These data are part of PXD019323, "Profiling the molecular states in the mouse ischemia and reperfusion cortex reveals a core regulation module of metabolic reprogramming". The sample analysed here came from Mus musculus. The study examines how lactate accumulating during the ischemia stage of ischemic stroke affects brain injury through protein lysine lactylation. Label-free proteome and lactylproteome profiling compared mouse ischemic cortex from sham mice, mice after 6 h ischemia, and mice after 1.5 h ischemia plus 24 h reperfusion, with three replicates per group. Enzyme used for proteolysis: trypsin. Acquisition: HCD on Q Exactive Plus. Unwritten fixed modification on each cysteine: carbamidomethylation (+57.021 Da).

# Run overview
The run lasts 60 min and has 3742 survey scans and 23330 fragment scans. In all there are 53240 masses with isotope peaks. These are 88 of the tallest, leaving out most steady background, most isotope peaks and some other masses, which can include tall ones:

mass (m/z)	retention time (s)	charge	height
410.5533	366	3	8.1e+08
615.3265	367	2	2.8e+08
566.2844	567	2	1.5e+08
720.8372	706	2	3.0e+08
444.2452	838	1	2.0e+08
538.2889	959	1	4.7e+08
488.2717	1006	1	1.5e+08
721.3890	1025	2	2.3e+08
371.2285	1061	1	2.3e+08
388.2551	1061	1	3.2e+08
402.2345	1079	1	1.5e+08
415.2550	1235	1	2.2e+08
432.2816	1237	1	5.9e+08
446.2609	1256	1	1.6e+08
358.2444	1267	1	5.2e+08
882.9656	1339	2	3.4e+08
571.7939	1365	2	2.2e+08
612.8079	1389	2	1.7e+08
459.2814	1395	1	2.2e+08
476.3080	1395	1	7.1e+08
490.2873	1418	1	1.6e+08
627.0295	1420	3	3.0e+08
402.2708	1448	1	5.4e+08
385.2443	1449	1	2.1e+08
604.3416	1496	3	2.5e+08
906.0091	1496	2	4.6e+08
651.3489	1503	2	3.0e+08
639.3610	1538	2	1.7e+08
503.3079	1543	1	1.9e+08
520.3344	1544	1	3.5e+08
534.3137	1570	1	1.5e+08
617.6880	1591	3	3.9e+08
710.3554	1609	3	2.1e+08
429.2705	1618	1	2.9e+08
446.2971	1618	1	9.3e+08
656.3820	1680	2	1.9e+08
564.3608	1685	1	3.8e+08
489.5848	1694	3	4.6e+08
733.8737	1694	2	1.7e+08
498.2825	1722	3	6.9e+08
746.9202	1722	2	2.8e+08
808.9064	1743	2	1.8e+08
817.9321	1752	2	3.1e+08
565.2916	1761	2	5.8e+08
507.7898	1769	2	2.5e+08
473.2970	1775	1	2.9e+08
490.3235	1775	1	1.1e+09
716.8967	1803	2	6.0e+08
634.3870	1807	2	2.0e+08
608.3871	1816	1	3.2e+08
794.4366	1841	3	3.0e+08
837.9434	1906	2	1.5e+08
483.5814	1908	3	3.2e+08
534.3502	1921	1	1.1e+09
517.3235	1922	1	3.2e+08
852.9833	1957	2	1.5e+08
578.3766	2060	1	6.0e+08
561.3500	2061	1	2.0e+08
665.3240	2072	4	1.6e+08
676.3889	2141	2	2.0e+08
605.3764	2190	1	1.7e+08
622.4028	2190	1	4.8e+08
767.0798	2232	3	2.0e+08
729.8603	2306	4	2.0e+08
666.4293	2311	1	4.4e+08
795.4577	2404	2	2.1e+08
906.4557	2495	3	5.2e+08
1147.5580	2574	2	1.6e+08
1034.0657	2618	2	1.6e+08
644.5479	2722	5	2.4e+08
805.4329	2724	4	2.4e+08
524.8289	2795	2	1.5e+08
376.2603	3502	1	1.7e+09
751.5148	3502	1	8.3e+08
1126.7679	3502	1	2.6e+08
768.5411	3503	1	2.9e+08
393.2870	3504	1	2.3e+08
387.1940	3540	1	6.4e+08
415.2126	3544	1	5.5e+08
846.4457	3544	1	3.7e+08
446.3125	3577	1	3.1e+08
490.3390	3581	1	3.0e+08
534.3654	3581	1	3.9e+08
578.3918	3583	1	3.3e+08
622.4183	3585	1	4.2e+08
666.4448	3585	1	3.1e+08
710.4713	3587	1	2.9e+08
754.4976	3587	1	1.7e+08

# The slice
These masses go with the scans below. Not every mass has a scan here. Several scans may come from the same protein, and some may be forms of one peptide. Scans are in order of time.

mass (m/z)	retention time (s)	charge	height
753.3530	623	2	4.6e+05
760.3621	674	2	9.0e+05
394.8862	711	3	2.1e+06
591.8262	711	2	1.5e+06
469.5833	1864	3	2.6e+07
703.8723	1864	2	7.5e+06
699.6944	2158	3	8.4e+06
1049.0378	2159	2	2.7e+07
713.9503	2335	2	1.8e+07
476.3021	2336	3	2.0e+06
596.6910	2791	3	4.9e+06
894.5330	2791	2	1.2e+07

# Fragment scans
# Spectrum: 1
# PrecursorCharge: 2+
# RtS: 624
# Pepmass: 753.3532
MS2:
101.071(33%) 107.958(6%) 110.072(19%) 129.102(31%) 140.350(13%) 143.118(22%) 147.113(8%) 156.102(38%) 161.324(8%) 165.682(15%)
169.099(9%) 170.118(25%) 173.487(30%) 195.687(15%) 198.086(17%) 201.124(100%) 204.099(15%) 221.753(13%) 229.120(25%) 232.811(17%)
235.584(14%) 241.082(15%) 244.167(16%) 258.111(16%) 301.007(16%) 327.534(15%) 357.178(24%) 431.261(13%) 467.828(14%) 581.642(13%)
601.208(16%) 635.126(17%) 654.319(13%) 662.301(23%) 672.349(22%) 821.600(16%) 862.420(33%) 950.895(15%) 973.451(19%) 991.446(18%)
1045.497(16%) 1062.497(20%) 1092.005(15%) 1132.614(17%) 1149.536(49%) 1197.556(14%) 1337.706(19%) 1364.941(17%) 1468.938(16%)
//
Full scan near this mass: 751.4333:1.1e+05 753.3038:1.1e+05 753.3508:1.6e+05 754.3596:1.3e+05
First choice: DLQSAEK(+72.02)EEQEK
Certainty: 90%
Other candidates: none in contention
From: Synaptotagmin-1 (Syt1, P46096)
Labelled peaks: {"a2": 201.124, "y9": 1149.536, "y6": 862.420, "imm(Q)": 101.071, "y1-H2O": 129.102, "b2": 229.120, "b3": 357.178, "y5": 662.301, "y8": 1062.497, "b8": 973.451, "y1": 147.113}

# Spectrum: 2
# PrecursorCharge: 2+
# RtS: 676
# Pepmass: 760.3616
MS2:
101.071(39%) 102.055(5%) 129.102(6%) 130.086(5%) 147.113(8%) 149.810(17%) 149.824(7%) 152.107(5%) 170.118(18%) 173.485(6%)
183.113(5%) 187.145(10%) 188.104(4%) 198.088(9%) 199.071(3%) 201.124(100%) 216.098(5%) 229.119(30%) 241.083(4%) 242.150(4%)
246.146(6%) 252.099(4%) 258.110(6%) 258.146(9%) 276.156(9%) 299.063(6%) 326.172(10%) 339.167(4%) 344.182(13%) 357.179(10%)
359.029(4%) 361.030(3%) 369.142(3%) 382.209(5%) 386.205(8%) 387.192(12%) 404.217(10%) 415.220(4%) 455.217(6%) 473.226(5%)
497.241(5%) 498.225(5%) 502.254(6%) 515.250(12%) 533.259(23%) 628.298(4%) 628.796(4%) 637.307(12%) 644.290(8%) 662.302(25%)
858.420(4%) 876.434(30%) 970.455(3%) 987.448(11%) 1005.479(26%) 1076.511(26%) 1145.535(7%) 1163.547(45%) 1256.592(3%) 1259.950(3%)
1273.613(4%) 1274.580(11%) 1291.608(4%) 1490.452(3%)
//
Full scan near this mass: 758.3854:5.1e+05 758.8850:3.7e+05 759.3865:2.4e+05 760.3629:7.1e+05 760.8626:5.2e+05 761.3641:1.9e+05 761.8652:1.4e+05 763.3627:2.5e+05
Compared with scan 1, the neutral mass is about 14.02 Da heavier. The peaks in common include scan 1's b2, b3, y1 and y5. Shifted by that mass: scan 1's y6 to 876.434, y8 to 1076.511, y9 to 1163.547.
First choice: DLQSAEK(+86.04)EEQEK
Certainty: 90%
Other candidates: none in contention
From: Synaptotagmin-1 (Syt1, P46096)
Labelled peaks: {"a2": 201.124, "y9": 1163.547, "imm(Q)": 101.071, "y6": 876.434, "b2": 229.119, "y8": 1076.511, "y7": 1005.479, "y5": 662.302, "y4": 533.259, "EK(+86.04) internal": 344.182, "y10-H2O^2": 637.307, "y3-NH3": 387.192, "b5": 515.250, "y10-NH3": 1274.580, "EK(+86.04)-H2O internal": 326.172, "b3": 357.179, "y3": 404.217, "QS-H2O internal": 198.088, "y2-H2O": 258.146, "y2": 276.156, "y1": 147.113, "b6": 644.290, "y3-H2O": 386.205, "y9-H2O": 1145.535, "y1-H2O": 129.102, "SAEK(+86.04) internal": 502.254, "EK(+86.04)E-H2O internal": 455.217, "EQ internal": 258.110, "y1-NH3": 130.086, "b5-NH3": 498.225, "QS internal": 216.098, "EK(+86.04)E internal": 473.226, "imm(E)": 102.055, "b5-H2O": 497.241, "b3-H2O": 339.167, "y10": 1291.608, "AEK(+86.04) internal": 415.220, "b7": 858.420, "LQ internal": 242.150, "QS-CO internal": 188.104}

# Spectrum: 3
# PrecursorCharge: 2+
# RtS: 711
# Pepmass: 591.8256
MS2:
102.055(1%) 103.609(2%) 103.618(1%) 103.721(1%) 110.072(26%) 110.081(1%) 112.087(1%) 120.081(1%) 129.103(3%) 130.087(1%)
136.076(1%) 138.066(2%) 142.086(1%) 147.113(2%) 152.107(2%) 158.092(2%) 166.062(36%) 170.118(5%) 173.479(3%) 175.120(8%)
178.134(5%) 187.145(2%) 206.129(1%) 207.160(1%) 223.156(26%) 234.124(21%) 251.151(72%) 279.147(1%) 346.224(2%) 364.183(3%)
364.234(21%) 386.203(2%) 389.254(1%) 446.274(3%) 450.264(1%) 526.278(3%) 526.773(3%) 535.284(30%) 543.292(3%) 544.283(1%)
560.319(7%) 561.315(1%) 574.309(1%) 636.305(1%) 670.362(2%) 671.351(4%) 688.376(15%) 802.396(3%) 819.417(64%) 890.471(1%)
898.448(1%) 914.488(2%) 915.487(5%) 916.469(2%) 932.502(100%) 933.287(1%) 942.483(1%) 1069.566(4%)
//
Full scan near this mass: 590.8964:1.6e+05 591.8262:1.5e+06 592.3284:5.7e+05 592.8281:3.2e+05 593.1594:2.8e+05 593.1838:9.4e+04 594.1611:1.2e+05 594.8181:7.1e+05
First choice: IHLMQNGK(+86.04)R
Certainty: 90%
Other candidates: none in contention
From: Synaptotagmin-1 (Syt1, P46096) (or a close relative)
Labelled peaks: {"y7": 932.502, "b2": 251.151, "y6": 819.417, "y8^2": 535.284, "a2": 223.156, "imm(H)": 110.072, "b3": 364.234, "y5": 688.376, "y1": 175.120, "y4": 560.319, "y8": 1069.566, "y5-NH3": 671.351, "y8-NH3^2": 526.773, "y6-NH3": 802.396, "y3": 446.274, "y4-NH3": 543.292, "y1-NH3": 158.092, "NGK(+86.04) internal": 386.203, "b3-H2O": 346.224, "y2": 389.254, "imm(R-NH3)": 112.087}

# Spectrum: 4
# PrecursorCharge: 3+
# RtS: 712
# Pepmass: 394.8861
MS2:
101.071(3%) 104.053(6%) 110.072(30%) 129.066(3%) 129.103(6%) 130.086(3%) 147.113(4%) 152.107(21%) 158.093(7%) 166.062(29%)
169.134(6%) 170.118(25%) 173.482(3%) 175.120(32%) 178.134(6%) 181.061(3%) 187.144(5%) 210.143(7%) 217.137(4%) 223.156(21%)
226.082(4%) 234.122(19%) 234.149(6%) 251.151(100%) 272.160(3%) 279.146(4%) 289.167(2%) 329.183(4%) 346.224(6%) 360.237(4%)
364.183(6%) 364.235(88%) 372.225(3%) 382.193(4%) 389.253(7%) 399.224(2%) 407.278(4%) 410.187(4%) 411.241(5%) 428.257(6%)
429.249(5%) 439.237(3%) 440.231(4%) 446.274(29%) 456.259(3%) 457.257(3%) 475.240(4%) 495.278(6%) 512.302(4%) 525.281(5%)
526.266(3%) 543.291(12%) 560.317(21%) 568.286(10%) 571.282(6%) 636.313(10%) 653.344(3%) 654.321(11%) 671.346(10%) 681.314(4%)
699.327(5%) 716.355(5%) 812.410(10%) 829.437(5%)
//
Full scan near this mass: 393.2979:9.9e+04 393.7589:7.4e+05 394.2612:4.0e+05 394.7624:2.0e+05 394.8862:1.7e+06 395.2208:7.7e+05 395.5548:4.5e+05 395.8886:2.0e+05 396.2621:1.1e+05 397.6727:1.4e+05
Same neutral mass as scan 3, in a different charge state and at about the same time. Recurring here: that scan's b2, b3, y1, y2, y3 and y4.
First choice: IHLMQNGK(+86.04)R
Certainty: 90%
Other candidates: none in contention
From: Synaptotagmin-1 (Syt1, P46096) (or a close relative)
Labelled peaks: {"b2": 251.151, "b3": 364.235, "y1": 175.120, "imm(H)": 110.072, "y3": 446.274, "a2": 223.156, "y4": 560.317, "y4-NH3": 543.291, "y5-NH3": 671.346, "y1-NH3": 158.093, "y2": 389.253, "b4": 495.278, "b3-H2O": 346.224, "imm(M)": 104.053, "y3-NH3": 429.249, "HLM internal": 382.193, "y2-NH3": 372.225, "GK(+86.04) internal": 272.160, "imm(Q)": 101.071}

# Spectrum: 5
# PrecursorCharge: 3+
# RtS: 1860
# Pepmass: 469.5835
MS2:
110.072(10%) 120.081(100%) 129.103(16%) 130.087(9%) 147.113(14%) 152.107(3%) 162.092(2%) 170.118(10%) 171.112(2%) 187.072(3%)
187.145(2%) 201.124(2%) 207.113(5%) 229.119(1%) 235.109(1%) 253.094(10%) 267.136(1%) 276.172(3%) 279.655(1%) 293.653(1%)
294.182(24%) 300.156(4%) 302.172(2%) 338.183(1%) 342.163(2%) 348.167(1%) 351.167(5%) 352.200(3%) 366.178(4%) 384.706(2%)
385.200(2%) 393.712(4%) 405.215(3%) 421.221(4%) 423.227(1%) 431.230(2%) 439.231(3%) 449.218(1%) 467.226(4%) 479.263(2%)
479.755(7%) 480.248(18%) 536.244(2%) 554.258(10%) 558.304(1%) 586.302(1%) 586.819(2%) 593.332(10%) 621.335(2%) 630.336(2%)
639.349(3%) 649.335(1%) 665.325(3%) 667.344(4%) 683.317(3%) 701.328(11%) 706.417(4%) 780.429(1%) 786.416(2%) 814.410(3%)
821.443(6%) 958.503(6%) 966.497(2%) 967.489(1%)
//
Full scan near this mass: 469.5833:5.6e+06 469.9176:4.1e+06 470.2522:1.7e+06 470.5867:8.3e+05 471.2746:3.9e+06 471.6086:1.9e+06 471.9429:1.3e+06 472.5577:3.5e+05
First choice: FSK(+86.04)HDIIGEFK
Certainty: 90%
Other candidates: none in contention
From: Synaptotagmin-1 (Syt1, P46096)
Labelled peaks: {"imm(F)": 120.081, "y2": 294.182, "y4": 480.248, "y1-H2O": 129.103, "y1": 147.113, "b5": 701.328, "imm(H)": 110.072, "HD internal": 253.094, "y5": 593.332, "SK(+86.04)HD internal": 554.258, "y1-NH3": 130.087, "y8^2": 479.755, "y7": 821.443, "y8": 958.503, "a2": 207.113, "b5^2": 351.167, "HDI internal": 366.178, "y6": 706.417, "SK(+86.04)H-H2O internal": 421.221, "K(+86.04)HD internal": 467.226, "IGE internal": 300.156, "SK(+86.04)H internal": 439.231, "y2-H2O": 276.172, "K(+86.04)H internal": 352.200, "b6": 814.410, "b5-H2O": 683.317, "GE internal": 187.072, "y3-H2O": 405.215, "DI-CO internal": 201.124, "y10^2": 630.336, "HDII internal": 479.263, "b3-H2O": 431.230, "SK(+86.04) internal": 302.172, "IG internal": 171.112, "b5-H2O^2": 342.163, "y9^2": 586.819, "a6": 786.416, "y10-H2O^2": 621.335, "b4": 586.302, "y3": 423.227, "b2": 235.109, "a4": 558.304, "b4^2": 293.653, "DI internal": 229.119, "b8-NH3": 967.489}

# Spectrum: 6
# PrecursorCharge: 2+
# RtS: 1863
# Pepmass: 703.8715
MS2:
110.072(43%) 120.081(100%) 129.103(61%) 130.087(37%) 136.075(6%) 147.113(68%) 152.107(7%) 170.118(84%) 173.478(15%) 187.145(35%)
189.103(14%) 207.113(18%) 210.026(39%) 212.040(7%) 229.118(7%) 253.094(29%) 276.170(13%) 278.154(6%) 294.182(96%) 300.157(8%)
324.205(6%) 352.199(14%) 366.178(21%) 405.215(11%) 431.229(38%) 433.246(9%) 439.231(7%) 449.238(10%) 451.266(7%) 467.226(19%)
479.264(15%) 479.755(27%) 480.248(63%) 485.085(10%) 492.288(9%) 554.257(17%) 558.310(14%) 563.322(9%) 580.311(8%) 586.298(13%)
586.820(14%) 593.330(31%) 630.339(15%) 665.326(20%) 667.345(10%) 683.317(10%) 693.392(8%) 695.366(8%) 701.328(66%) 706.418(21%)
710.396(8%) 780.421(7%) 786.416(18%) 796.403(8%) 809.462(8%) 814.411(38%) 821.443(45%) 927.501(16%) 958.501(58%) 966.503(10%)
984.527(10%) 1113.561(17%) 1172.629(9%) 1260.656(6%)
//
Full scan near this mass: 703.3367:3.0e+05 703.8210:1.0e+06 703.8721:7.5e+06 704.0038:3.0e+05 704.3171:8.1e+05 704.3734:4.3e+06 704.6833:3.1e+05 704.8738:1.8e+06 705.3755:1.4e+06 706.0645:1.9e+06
The same neutral mass as scan 5, at another charge and at about the same time. Shared peaks include that scan's y4, y5, y6, y7, y8, y8^2, y9^2 and y10^2.
First choice: FSK(+86.04)HDIIGEFK
Certainty: 90%
Other candidates: none in contention
From: Synaptotagmin-1 (Syt1, P46096)
Labelled peaks: {"imm(F)": 120.081, "y2": 294.182, "y1": 147.113, "b5": 701.328, "y4": 480.248, "y1-H2O": 129.103, "y8": 958.501, "y7": 821.443, "imm(H)": 110.072, "b6": 814.411, "b3-H2O": 431.229, "y1-NH3": 130.087, "y5": 593.330, "HD internal": 253.094, "y8^2": 479.755, "y6": 706.418, "HDI internal": 366.178, "K(+86.04)HD internal": 467.226, "a6": 786.416, "a2": 207.113, "b9": 1113.561, "SK(+86.04)HD internal": 554.257, "b7": 927.501, "HDII internal": 479.264, "y10^2": 630.339, "y9^2": 586.820, "K(+86.04)H internal": 352.199, "y2-H2O": 276.170, "b4": 586.298, "y3-H2O": 405.215, "b5-H2O": 683.317, "b8-H2O": 966.503, "b3": 449.238, "b8": 984.527, "y9": 1172.629, "K(+86.04)HDI internal": 580.311, "b6-H2O": 796.403, "precursor-NH3^2": 695.366, "IGE internal": 300.157, "DI internal": 229.118, "SK(+86.04)H internal": 439.231, "K(+86.04)H-CO internal": 324.205}

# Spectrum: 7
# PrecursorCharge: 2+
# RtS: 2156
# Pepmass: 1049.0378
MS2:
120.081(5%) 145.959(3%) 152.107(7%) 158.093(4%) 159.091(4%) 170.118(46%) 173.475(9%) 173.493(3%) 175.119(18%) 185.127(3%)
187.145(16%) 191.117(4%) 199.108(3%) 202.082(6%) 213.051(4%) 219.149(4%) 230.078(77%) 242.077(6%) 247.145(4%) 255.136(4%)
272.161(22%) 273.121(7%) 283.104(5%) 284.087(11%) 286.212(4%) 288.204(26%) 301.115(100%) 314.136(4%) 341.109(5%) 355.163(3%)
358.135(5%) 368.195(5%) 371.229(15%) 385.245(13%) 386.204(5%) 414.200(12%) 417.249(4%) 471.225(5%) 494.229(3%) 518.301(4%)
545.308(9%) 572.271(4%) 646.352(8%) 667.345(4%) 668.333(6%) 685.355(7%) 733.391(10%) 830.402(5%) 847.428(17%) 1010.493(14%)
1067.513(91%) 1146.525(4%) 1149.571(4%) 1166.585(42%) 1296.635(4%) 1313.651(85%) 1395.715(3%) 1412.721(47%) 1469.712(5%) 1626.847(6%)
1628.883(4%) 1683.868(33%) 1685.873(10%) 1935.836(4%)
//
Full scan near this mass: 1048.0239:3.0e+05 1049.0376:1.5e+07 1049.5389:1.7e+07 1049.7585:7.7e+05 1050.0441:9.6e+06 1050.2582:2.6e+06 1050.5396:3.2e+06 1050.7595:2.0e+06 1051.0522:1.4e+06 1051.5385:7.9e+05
First choice: NDAIGK(+86.04)VFVGYNSTGAELR
Certainty: 90%
Other candidates: none in contention
From: Synaptotagmin-1 (Syt1, P46096)
Labelled peaks: {"b3": 301.115, "y10": 1067.513, "y12": 1313.651, "b2": 230.078, "y13": 1412.721, "y11": 1166.585, "y15": 1683.868, "y2": 288.204, "GK(+86.04) internal": 272.161, "y1": 175.119, "y8": 847.428, "GK(+86.04)V internal": 371.229, "y9": 1010.493, "IGK(+86.04) internal": 385.245, "b4": 414.200, "b3-NH3": 284.087, "y7": 733.391, "y5": 545.308, "y6": 646.352, "b6": 685.355, "a3": 273.121, "a2": 202.082, "b6-NH3": 668.333, "y14": 1626.847, "imm(F)": 120.081, "b3-H2O": 283.104, "b5": 471.225, "y8-NH3": 830.402, "a4": 386.204, "y12-NH3": 1296.635, "b2-NH3": 213.051, "GK(+86.04)VF internal": 518.301, "y1-NH3": 158.093, "VF-CO internal": 219.149, "y3": 417.249, "b6-H2O": 667.345, "VF internal": 247.145, "AI internal": 185.127}

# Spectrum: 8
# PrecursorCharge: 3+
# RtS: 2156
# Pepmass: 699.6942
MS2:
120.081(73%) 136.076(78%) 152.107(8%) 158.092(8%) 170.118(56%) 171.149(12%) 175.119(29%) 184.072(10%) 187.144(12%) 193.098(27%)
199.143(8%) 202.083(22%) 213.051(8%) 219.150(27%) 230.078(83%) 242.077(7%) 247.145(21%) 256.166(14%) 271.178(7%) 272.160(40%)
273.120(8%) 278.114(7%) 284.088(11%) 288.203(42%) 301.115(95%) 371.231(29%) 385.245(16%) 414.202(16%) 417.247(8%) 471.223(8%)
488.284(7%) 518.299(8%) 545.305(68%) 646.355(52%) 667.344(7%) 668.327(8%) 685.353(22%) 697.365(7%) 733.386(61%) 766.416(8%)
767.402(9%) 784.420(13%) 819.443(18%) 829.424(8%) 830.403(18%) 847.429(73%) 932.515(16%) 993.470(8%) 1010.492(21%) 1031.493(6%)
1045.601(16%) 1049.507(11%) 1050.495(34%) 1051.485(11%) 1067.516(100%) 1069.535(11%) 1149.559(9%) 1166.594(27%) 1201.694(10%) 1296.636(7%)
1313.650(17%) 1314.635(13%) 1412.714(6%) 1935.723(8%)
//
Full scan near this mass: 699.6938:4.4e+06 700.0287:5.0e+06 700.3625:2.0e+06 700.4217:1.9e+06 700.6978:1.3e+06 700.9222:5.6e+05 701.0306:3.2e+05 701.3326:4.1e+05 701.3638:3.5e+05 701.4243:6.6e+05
The same neutral mass as scan 7, at another charge and at about the same time. The peaks in common include that scan's y5, y6, y7, y8, y9, y10, y12 and y13.
First choice: NDAIGK(+86.04)VFVGYNSTGAELR
Certainty: 90%
Other candidates: none in contention
From: Synaptotagmin-1 (Syt1, P46096)
Labelled peaks: {"y10": 1067.516, "b3": 301.115, "b2": 230.078, "imm(Y)": 136.076, "y8": 847.429, "imm(F)": 120.081, "y5": 545.305, "y7": 733.386, "y6": 646.355, "y2": 288.203, "GK(+86.04) internal": 272.160, "y10-NH3": 1050.495, "y1": 175.119, "GK(+86.04)V internal": 371.231, "VF-CO internal": 219.150, "b6": 685.353, "a2": 202.083, "y9": 1010.492, "VF internal": 247.145, "y8-NH3": 830.403, "y12": 1313.650, "IGK(+86.04) internal": 385.245, "b4": 414.202, "b7": 784.420, "y10-H2O": 1049.507, "b3-NH3": 284.088, "y11-NH3": 1149.559, "b7-NH3": 767.402, "a3": 273.120, "b5": 471.223, "y8-H2O": 829.424, "y9-NH3": 993.470, "b6-NH3": 668.327, "y1-NH3": 158.092, "y3": 417.247, "b7-H2O": 766.416, "GK(+86.04)VF internal": 518.299, "b2-NH3": 213.051, "b6-H2O": 667.344, "YN internal": 278.114, "y4": 488.284, "y2-NH3": 271.178, "y12-NH3": 1296.636, "y13": 1412.714}

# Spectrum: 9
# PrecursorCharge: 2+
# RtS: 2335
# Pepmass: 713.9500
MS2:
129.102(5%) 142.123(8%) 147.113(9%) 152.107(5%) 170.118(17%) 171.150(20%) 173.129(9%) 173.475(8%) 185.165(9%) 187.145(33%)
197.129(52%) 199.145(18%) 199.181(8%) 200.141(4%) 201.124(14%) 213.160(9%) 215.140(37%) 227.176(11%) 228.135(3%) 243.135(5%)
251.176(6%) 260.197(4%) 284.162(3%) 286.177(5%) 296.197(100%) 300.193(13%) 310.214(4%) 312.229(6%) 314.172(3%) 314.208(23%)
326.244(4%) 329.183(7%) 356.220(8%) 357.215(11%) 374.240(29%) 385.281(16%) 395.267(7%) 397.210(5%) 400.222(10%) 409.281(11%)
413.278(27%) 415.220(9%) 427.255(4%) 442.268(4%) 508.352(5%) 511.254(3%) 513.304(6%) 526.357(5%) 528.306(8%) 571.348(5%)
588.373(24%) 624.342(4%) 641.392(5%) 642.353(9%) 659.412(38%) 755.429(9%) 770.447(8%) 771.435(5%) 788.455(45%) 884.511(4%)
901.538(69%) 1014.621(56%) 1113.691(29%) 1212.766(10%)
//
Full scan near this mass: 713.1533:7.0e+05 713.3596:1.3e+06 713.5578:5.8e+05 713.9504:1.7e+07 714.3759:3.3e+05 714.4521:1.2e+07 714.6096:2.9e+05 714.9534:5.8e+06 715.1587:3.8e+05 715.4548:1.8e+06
First choice: LTVVILEAK(+86.04)NLK
Certainty: 90%
Other candidates: none in contention
From: Synaptotagmin-1 (Syt1, P46096)
Labelled peaks: {"b3-H2O": 296.197, "y7": 901.538, "y8": 1014.621, "b2-H2O": 197.129, "y6": 788.455, "y5": 659.412, "b2": 215.140, "a2": 187.145, "y3": 374.240, "y9": 1113.691, "b4": 413.278, "y4": 588.373, "b3": 314.208, "VV-CO internal": 171.150, "VV internal": 199.145, "a4": 385.281, "TV internal": 201.124, "TVV internal": 300.193, "IL internal": 227.176, "y3-NH3": 357.215, "AK(+86.04)N internal": 400.222, "y10": 1212.766, "EAK(+86.04) internal": 415.220, "VI-CO internal": 185.165, "y1": 147.113, "VI internal": 213.160, "TV-CO internal": 173.129, "LEAK(+86.04) internal": 528.306, "IL-CO internal": 199.181, "ILE internal": 356.220, "y6-H2O": 770.447, "K(+86.04)N internal": 329.183, "b4-H2O": 395.267, "AK(+86.04)NL internal": 513.304, "VVI internal": 312.229, "LE internal": 243.135, "AK(+86.04) internal": 286.177, "b5": 526.357, "EAK(+86.04)-H2O internal": 397.210, "y1-H2O": 129.102, "y4-NH3": 571.348, "b5-H2O": 508.352, "NL-CO internal": 200.141, "y7-H2O^2": 442.268, "y2": 260.197, "ILEA internal": 427.255, "y7-NH3": 884.511, "VIL internal": 326.244, "LEA internal": 314.172, "NL internal": 228.135}

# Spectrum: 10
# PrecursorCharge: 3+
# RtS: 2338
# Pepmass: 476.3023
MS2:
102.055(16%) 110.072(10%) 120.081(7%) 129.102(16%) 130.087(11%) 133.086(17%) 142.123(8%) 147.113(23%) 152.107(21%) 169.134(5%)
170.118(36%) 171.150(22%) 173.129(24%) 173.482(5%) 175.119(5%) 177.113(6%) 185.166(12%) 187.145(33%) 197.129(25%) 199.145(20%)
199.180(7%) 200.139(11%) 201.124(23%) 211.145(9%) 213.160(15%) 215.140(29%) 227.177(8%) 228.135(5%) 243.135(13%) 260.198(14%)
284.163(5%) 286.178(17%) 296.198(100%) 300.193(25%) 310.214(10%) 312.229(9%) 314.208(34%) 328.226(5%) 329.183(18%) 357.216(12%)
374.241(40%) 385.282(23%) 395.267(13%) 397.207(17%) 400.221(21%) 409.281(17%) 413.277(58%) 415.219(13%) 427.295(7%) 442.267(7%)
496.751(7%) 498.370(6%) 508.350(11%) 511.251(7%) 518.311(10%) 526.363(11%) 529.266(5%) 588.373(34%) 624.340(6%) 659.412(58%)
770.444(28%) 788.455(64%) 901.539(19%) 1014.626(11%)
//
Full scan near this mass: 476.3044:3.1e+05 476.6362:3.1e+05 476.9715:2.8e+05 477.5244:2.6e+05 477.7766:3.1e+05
Same neutral mass as scan 9, at another charge and at about the same time. Shared peaks include scan 9's y1, y2, y3, y4, y5, y6, y7 and y8.
First choice: LTVVILEAK(+86.04)NLK
Certainty: 90%
Other candidates: none in contention
From: Synaptotagmin-1 (Syt1, P46096)
Labelled peaks: {"b3-H2O": 296.198, "y6": 788.455, "b4": 413.277, "y5": 659.412, "y3": 374.241, "b3": 314.208, "y4": 588.373, "a2": 187.145, "b2": 215.140, "y6-H2O": 770.444, "b2-H2O": 197.129, "TVV internal": 300.193, "TV-CO internal": 173.129, "a4": 385.282, "y1": 147.113, "TV internal": 201.124, "VV-CO internal": 171.150, "AK(+86.04)N internal": 400.221, "VV internal": 199.145, "y7": 901.539, "K(+86.04)N internal": 329.183, "EAK(+86.04)-H2O internal": 397.207, "y4-NH3^2": 286.178, "y1-H2O": 129.102, "imm(E)": 102.055, "VI internal": 213.160, "y2": 260.198, "LE internal": 243.135, "b4-H2O": 395.267, "EAK(+86.04) internal": 415.219, "y3-NH3": 357.216, "VI-CO internal": 185.166, "b5-H2O": 508.350, "b5": 526.363, "NL-CO internal": 200.139, "y8": 1014.626, "y1-NH3": 130.087, "VVI internal": 312.229, "IL internal": 227.177, "y7-H2O^2": 442.267, "IL-CO internal": 199.180, "a5": 498.370, "NL internal": 228.135, "EAK(+86.04)N internal": 529.266}

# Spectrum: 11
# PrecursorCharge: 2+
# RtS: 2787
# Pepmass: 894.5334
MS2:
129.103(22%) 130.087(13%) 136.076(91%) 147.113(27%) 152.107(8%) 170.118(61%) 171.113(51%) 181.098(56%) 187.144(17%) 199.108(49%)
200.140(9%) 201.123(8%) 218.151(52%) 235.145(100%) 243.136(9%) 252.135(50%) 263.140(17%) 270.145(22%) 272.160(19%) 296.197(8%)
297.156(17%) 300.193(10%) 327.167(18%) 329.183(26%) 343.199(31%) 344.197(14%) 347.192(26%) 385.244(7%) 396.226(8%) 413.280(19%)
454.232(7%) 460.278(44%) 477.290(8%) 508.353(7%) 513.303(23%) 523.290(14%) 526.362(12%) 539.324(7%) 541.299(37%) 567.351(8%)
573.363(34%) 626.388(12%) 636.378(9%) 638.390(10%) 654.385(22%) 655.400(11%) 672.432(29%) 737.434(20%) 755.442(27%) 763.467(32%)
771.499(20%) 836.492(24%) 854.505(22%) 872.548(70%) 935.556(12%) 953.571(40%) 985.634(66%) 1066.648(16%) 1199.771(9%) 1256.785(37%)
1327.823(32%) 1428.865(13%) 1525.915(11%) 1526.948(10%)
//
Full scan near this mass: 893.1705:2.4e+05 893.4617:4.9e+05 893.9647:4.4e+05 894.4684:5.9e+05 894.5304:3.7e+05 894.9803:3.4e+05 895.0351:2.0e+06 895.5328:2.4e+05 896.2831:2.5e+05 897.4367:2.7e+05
First choice: YVPTAGK(+86.04)LTVVILEAK
Certainty: 90%
Other candidates: none in contention
From: Synaptotagmin-1 (Syt1, P46096)
Labelled peaks: {"a2": 235.145, "imm(Y)": 136.076, "y8": 872.548, "y9": 985.634, "PT-H2O internal": 181.098, "y2": 218.151, "PT-CO internal": 171.113, "PTA-H2O internal": 252.135, "PT internal": 199.108, "y4": 460.278, "PTAGK(+86.04) internal": 541.299, "y11": 1256.785, "y5": 573.363, "y12": 1327.823, "y14^2": 763.467, "AGK(+86.04) internal": 343.199, "y6": 672.432, "y1": 147.113, "y3-H2O": 329.183, "y3": 347.192, "PTAGK(+86.04)L internal": 654.385, "y1-H2O": 129.103, "PTA internal": 270.145, "y7": 771.499, "GK(+86.04) internal": 272.160, "LTVV internal": 413.280, "PTAG internal": 327.167, "b2": 263.140, "y13": 1428.865, "y1-NH3": 130.087, "y14": 1525.915, "y6-NH3": 655.400, "TVV internal": 300.193, "y2-H2O": 200.140, "LE internal": 243.136, "y10": 1199.771, "y2-NH3": 201.123, "GK(+86.04)L internal": 385.244}

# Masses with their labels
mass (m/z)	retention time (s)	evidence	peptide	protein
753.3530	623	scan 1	DLQSAEK(+72.02)EEQEK	Syt1
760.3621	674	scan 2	DLQSAEK(+86.04)EEQEK	Syt1
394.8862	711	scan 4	IHLMQNGK(+86.04)R	Syt1 (or a close relative)
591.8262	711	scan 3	IHLMQNGK(+86.04)R	Syt1 (or a close relative)
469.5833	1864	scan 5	FSK(+86.04)HDIIGEFK	Syt1
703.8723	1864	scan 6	FSK(+86.04)HDIIGEFK	Syt1
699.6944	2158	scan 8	NDAIGK(+86.04)VFVGYNSTGAELR	Syt1
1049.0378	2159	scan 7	NDAIGK(+86.04)VFVGYNSTGAELR	Syt1
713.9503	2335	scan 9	LTVVILEAK(+86.04)NLK	Syt1
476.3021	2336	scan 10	LTVVILEAK(+86.04)NLK	Syt1
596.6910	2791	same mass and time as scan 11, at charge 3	YVPTAGK(+86.04)LTVVILEAK	Syt1
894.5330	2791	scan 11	YVPTAGK(+86.04)LTVVILEAK	Syt1

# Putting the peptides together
- Scans 1, 2, 3, 4, 5, 6, 7, 8, 9, 10 and 11: 6 peptides of Synaptotagmin-1 (Syt1, P46096). These scans cover residues 234-244, 261-272, 282-300, 314-322 and 370-388 of its 421 residues. 1 of the peptides could also come from a close relative.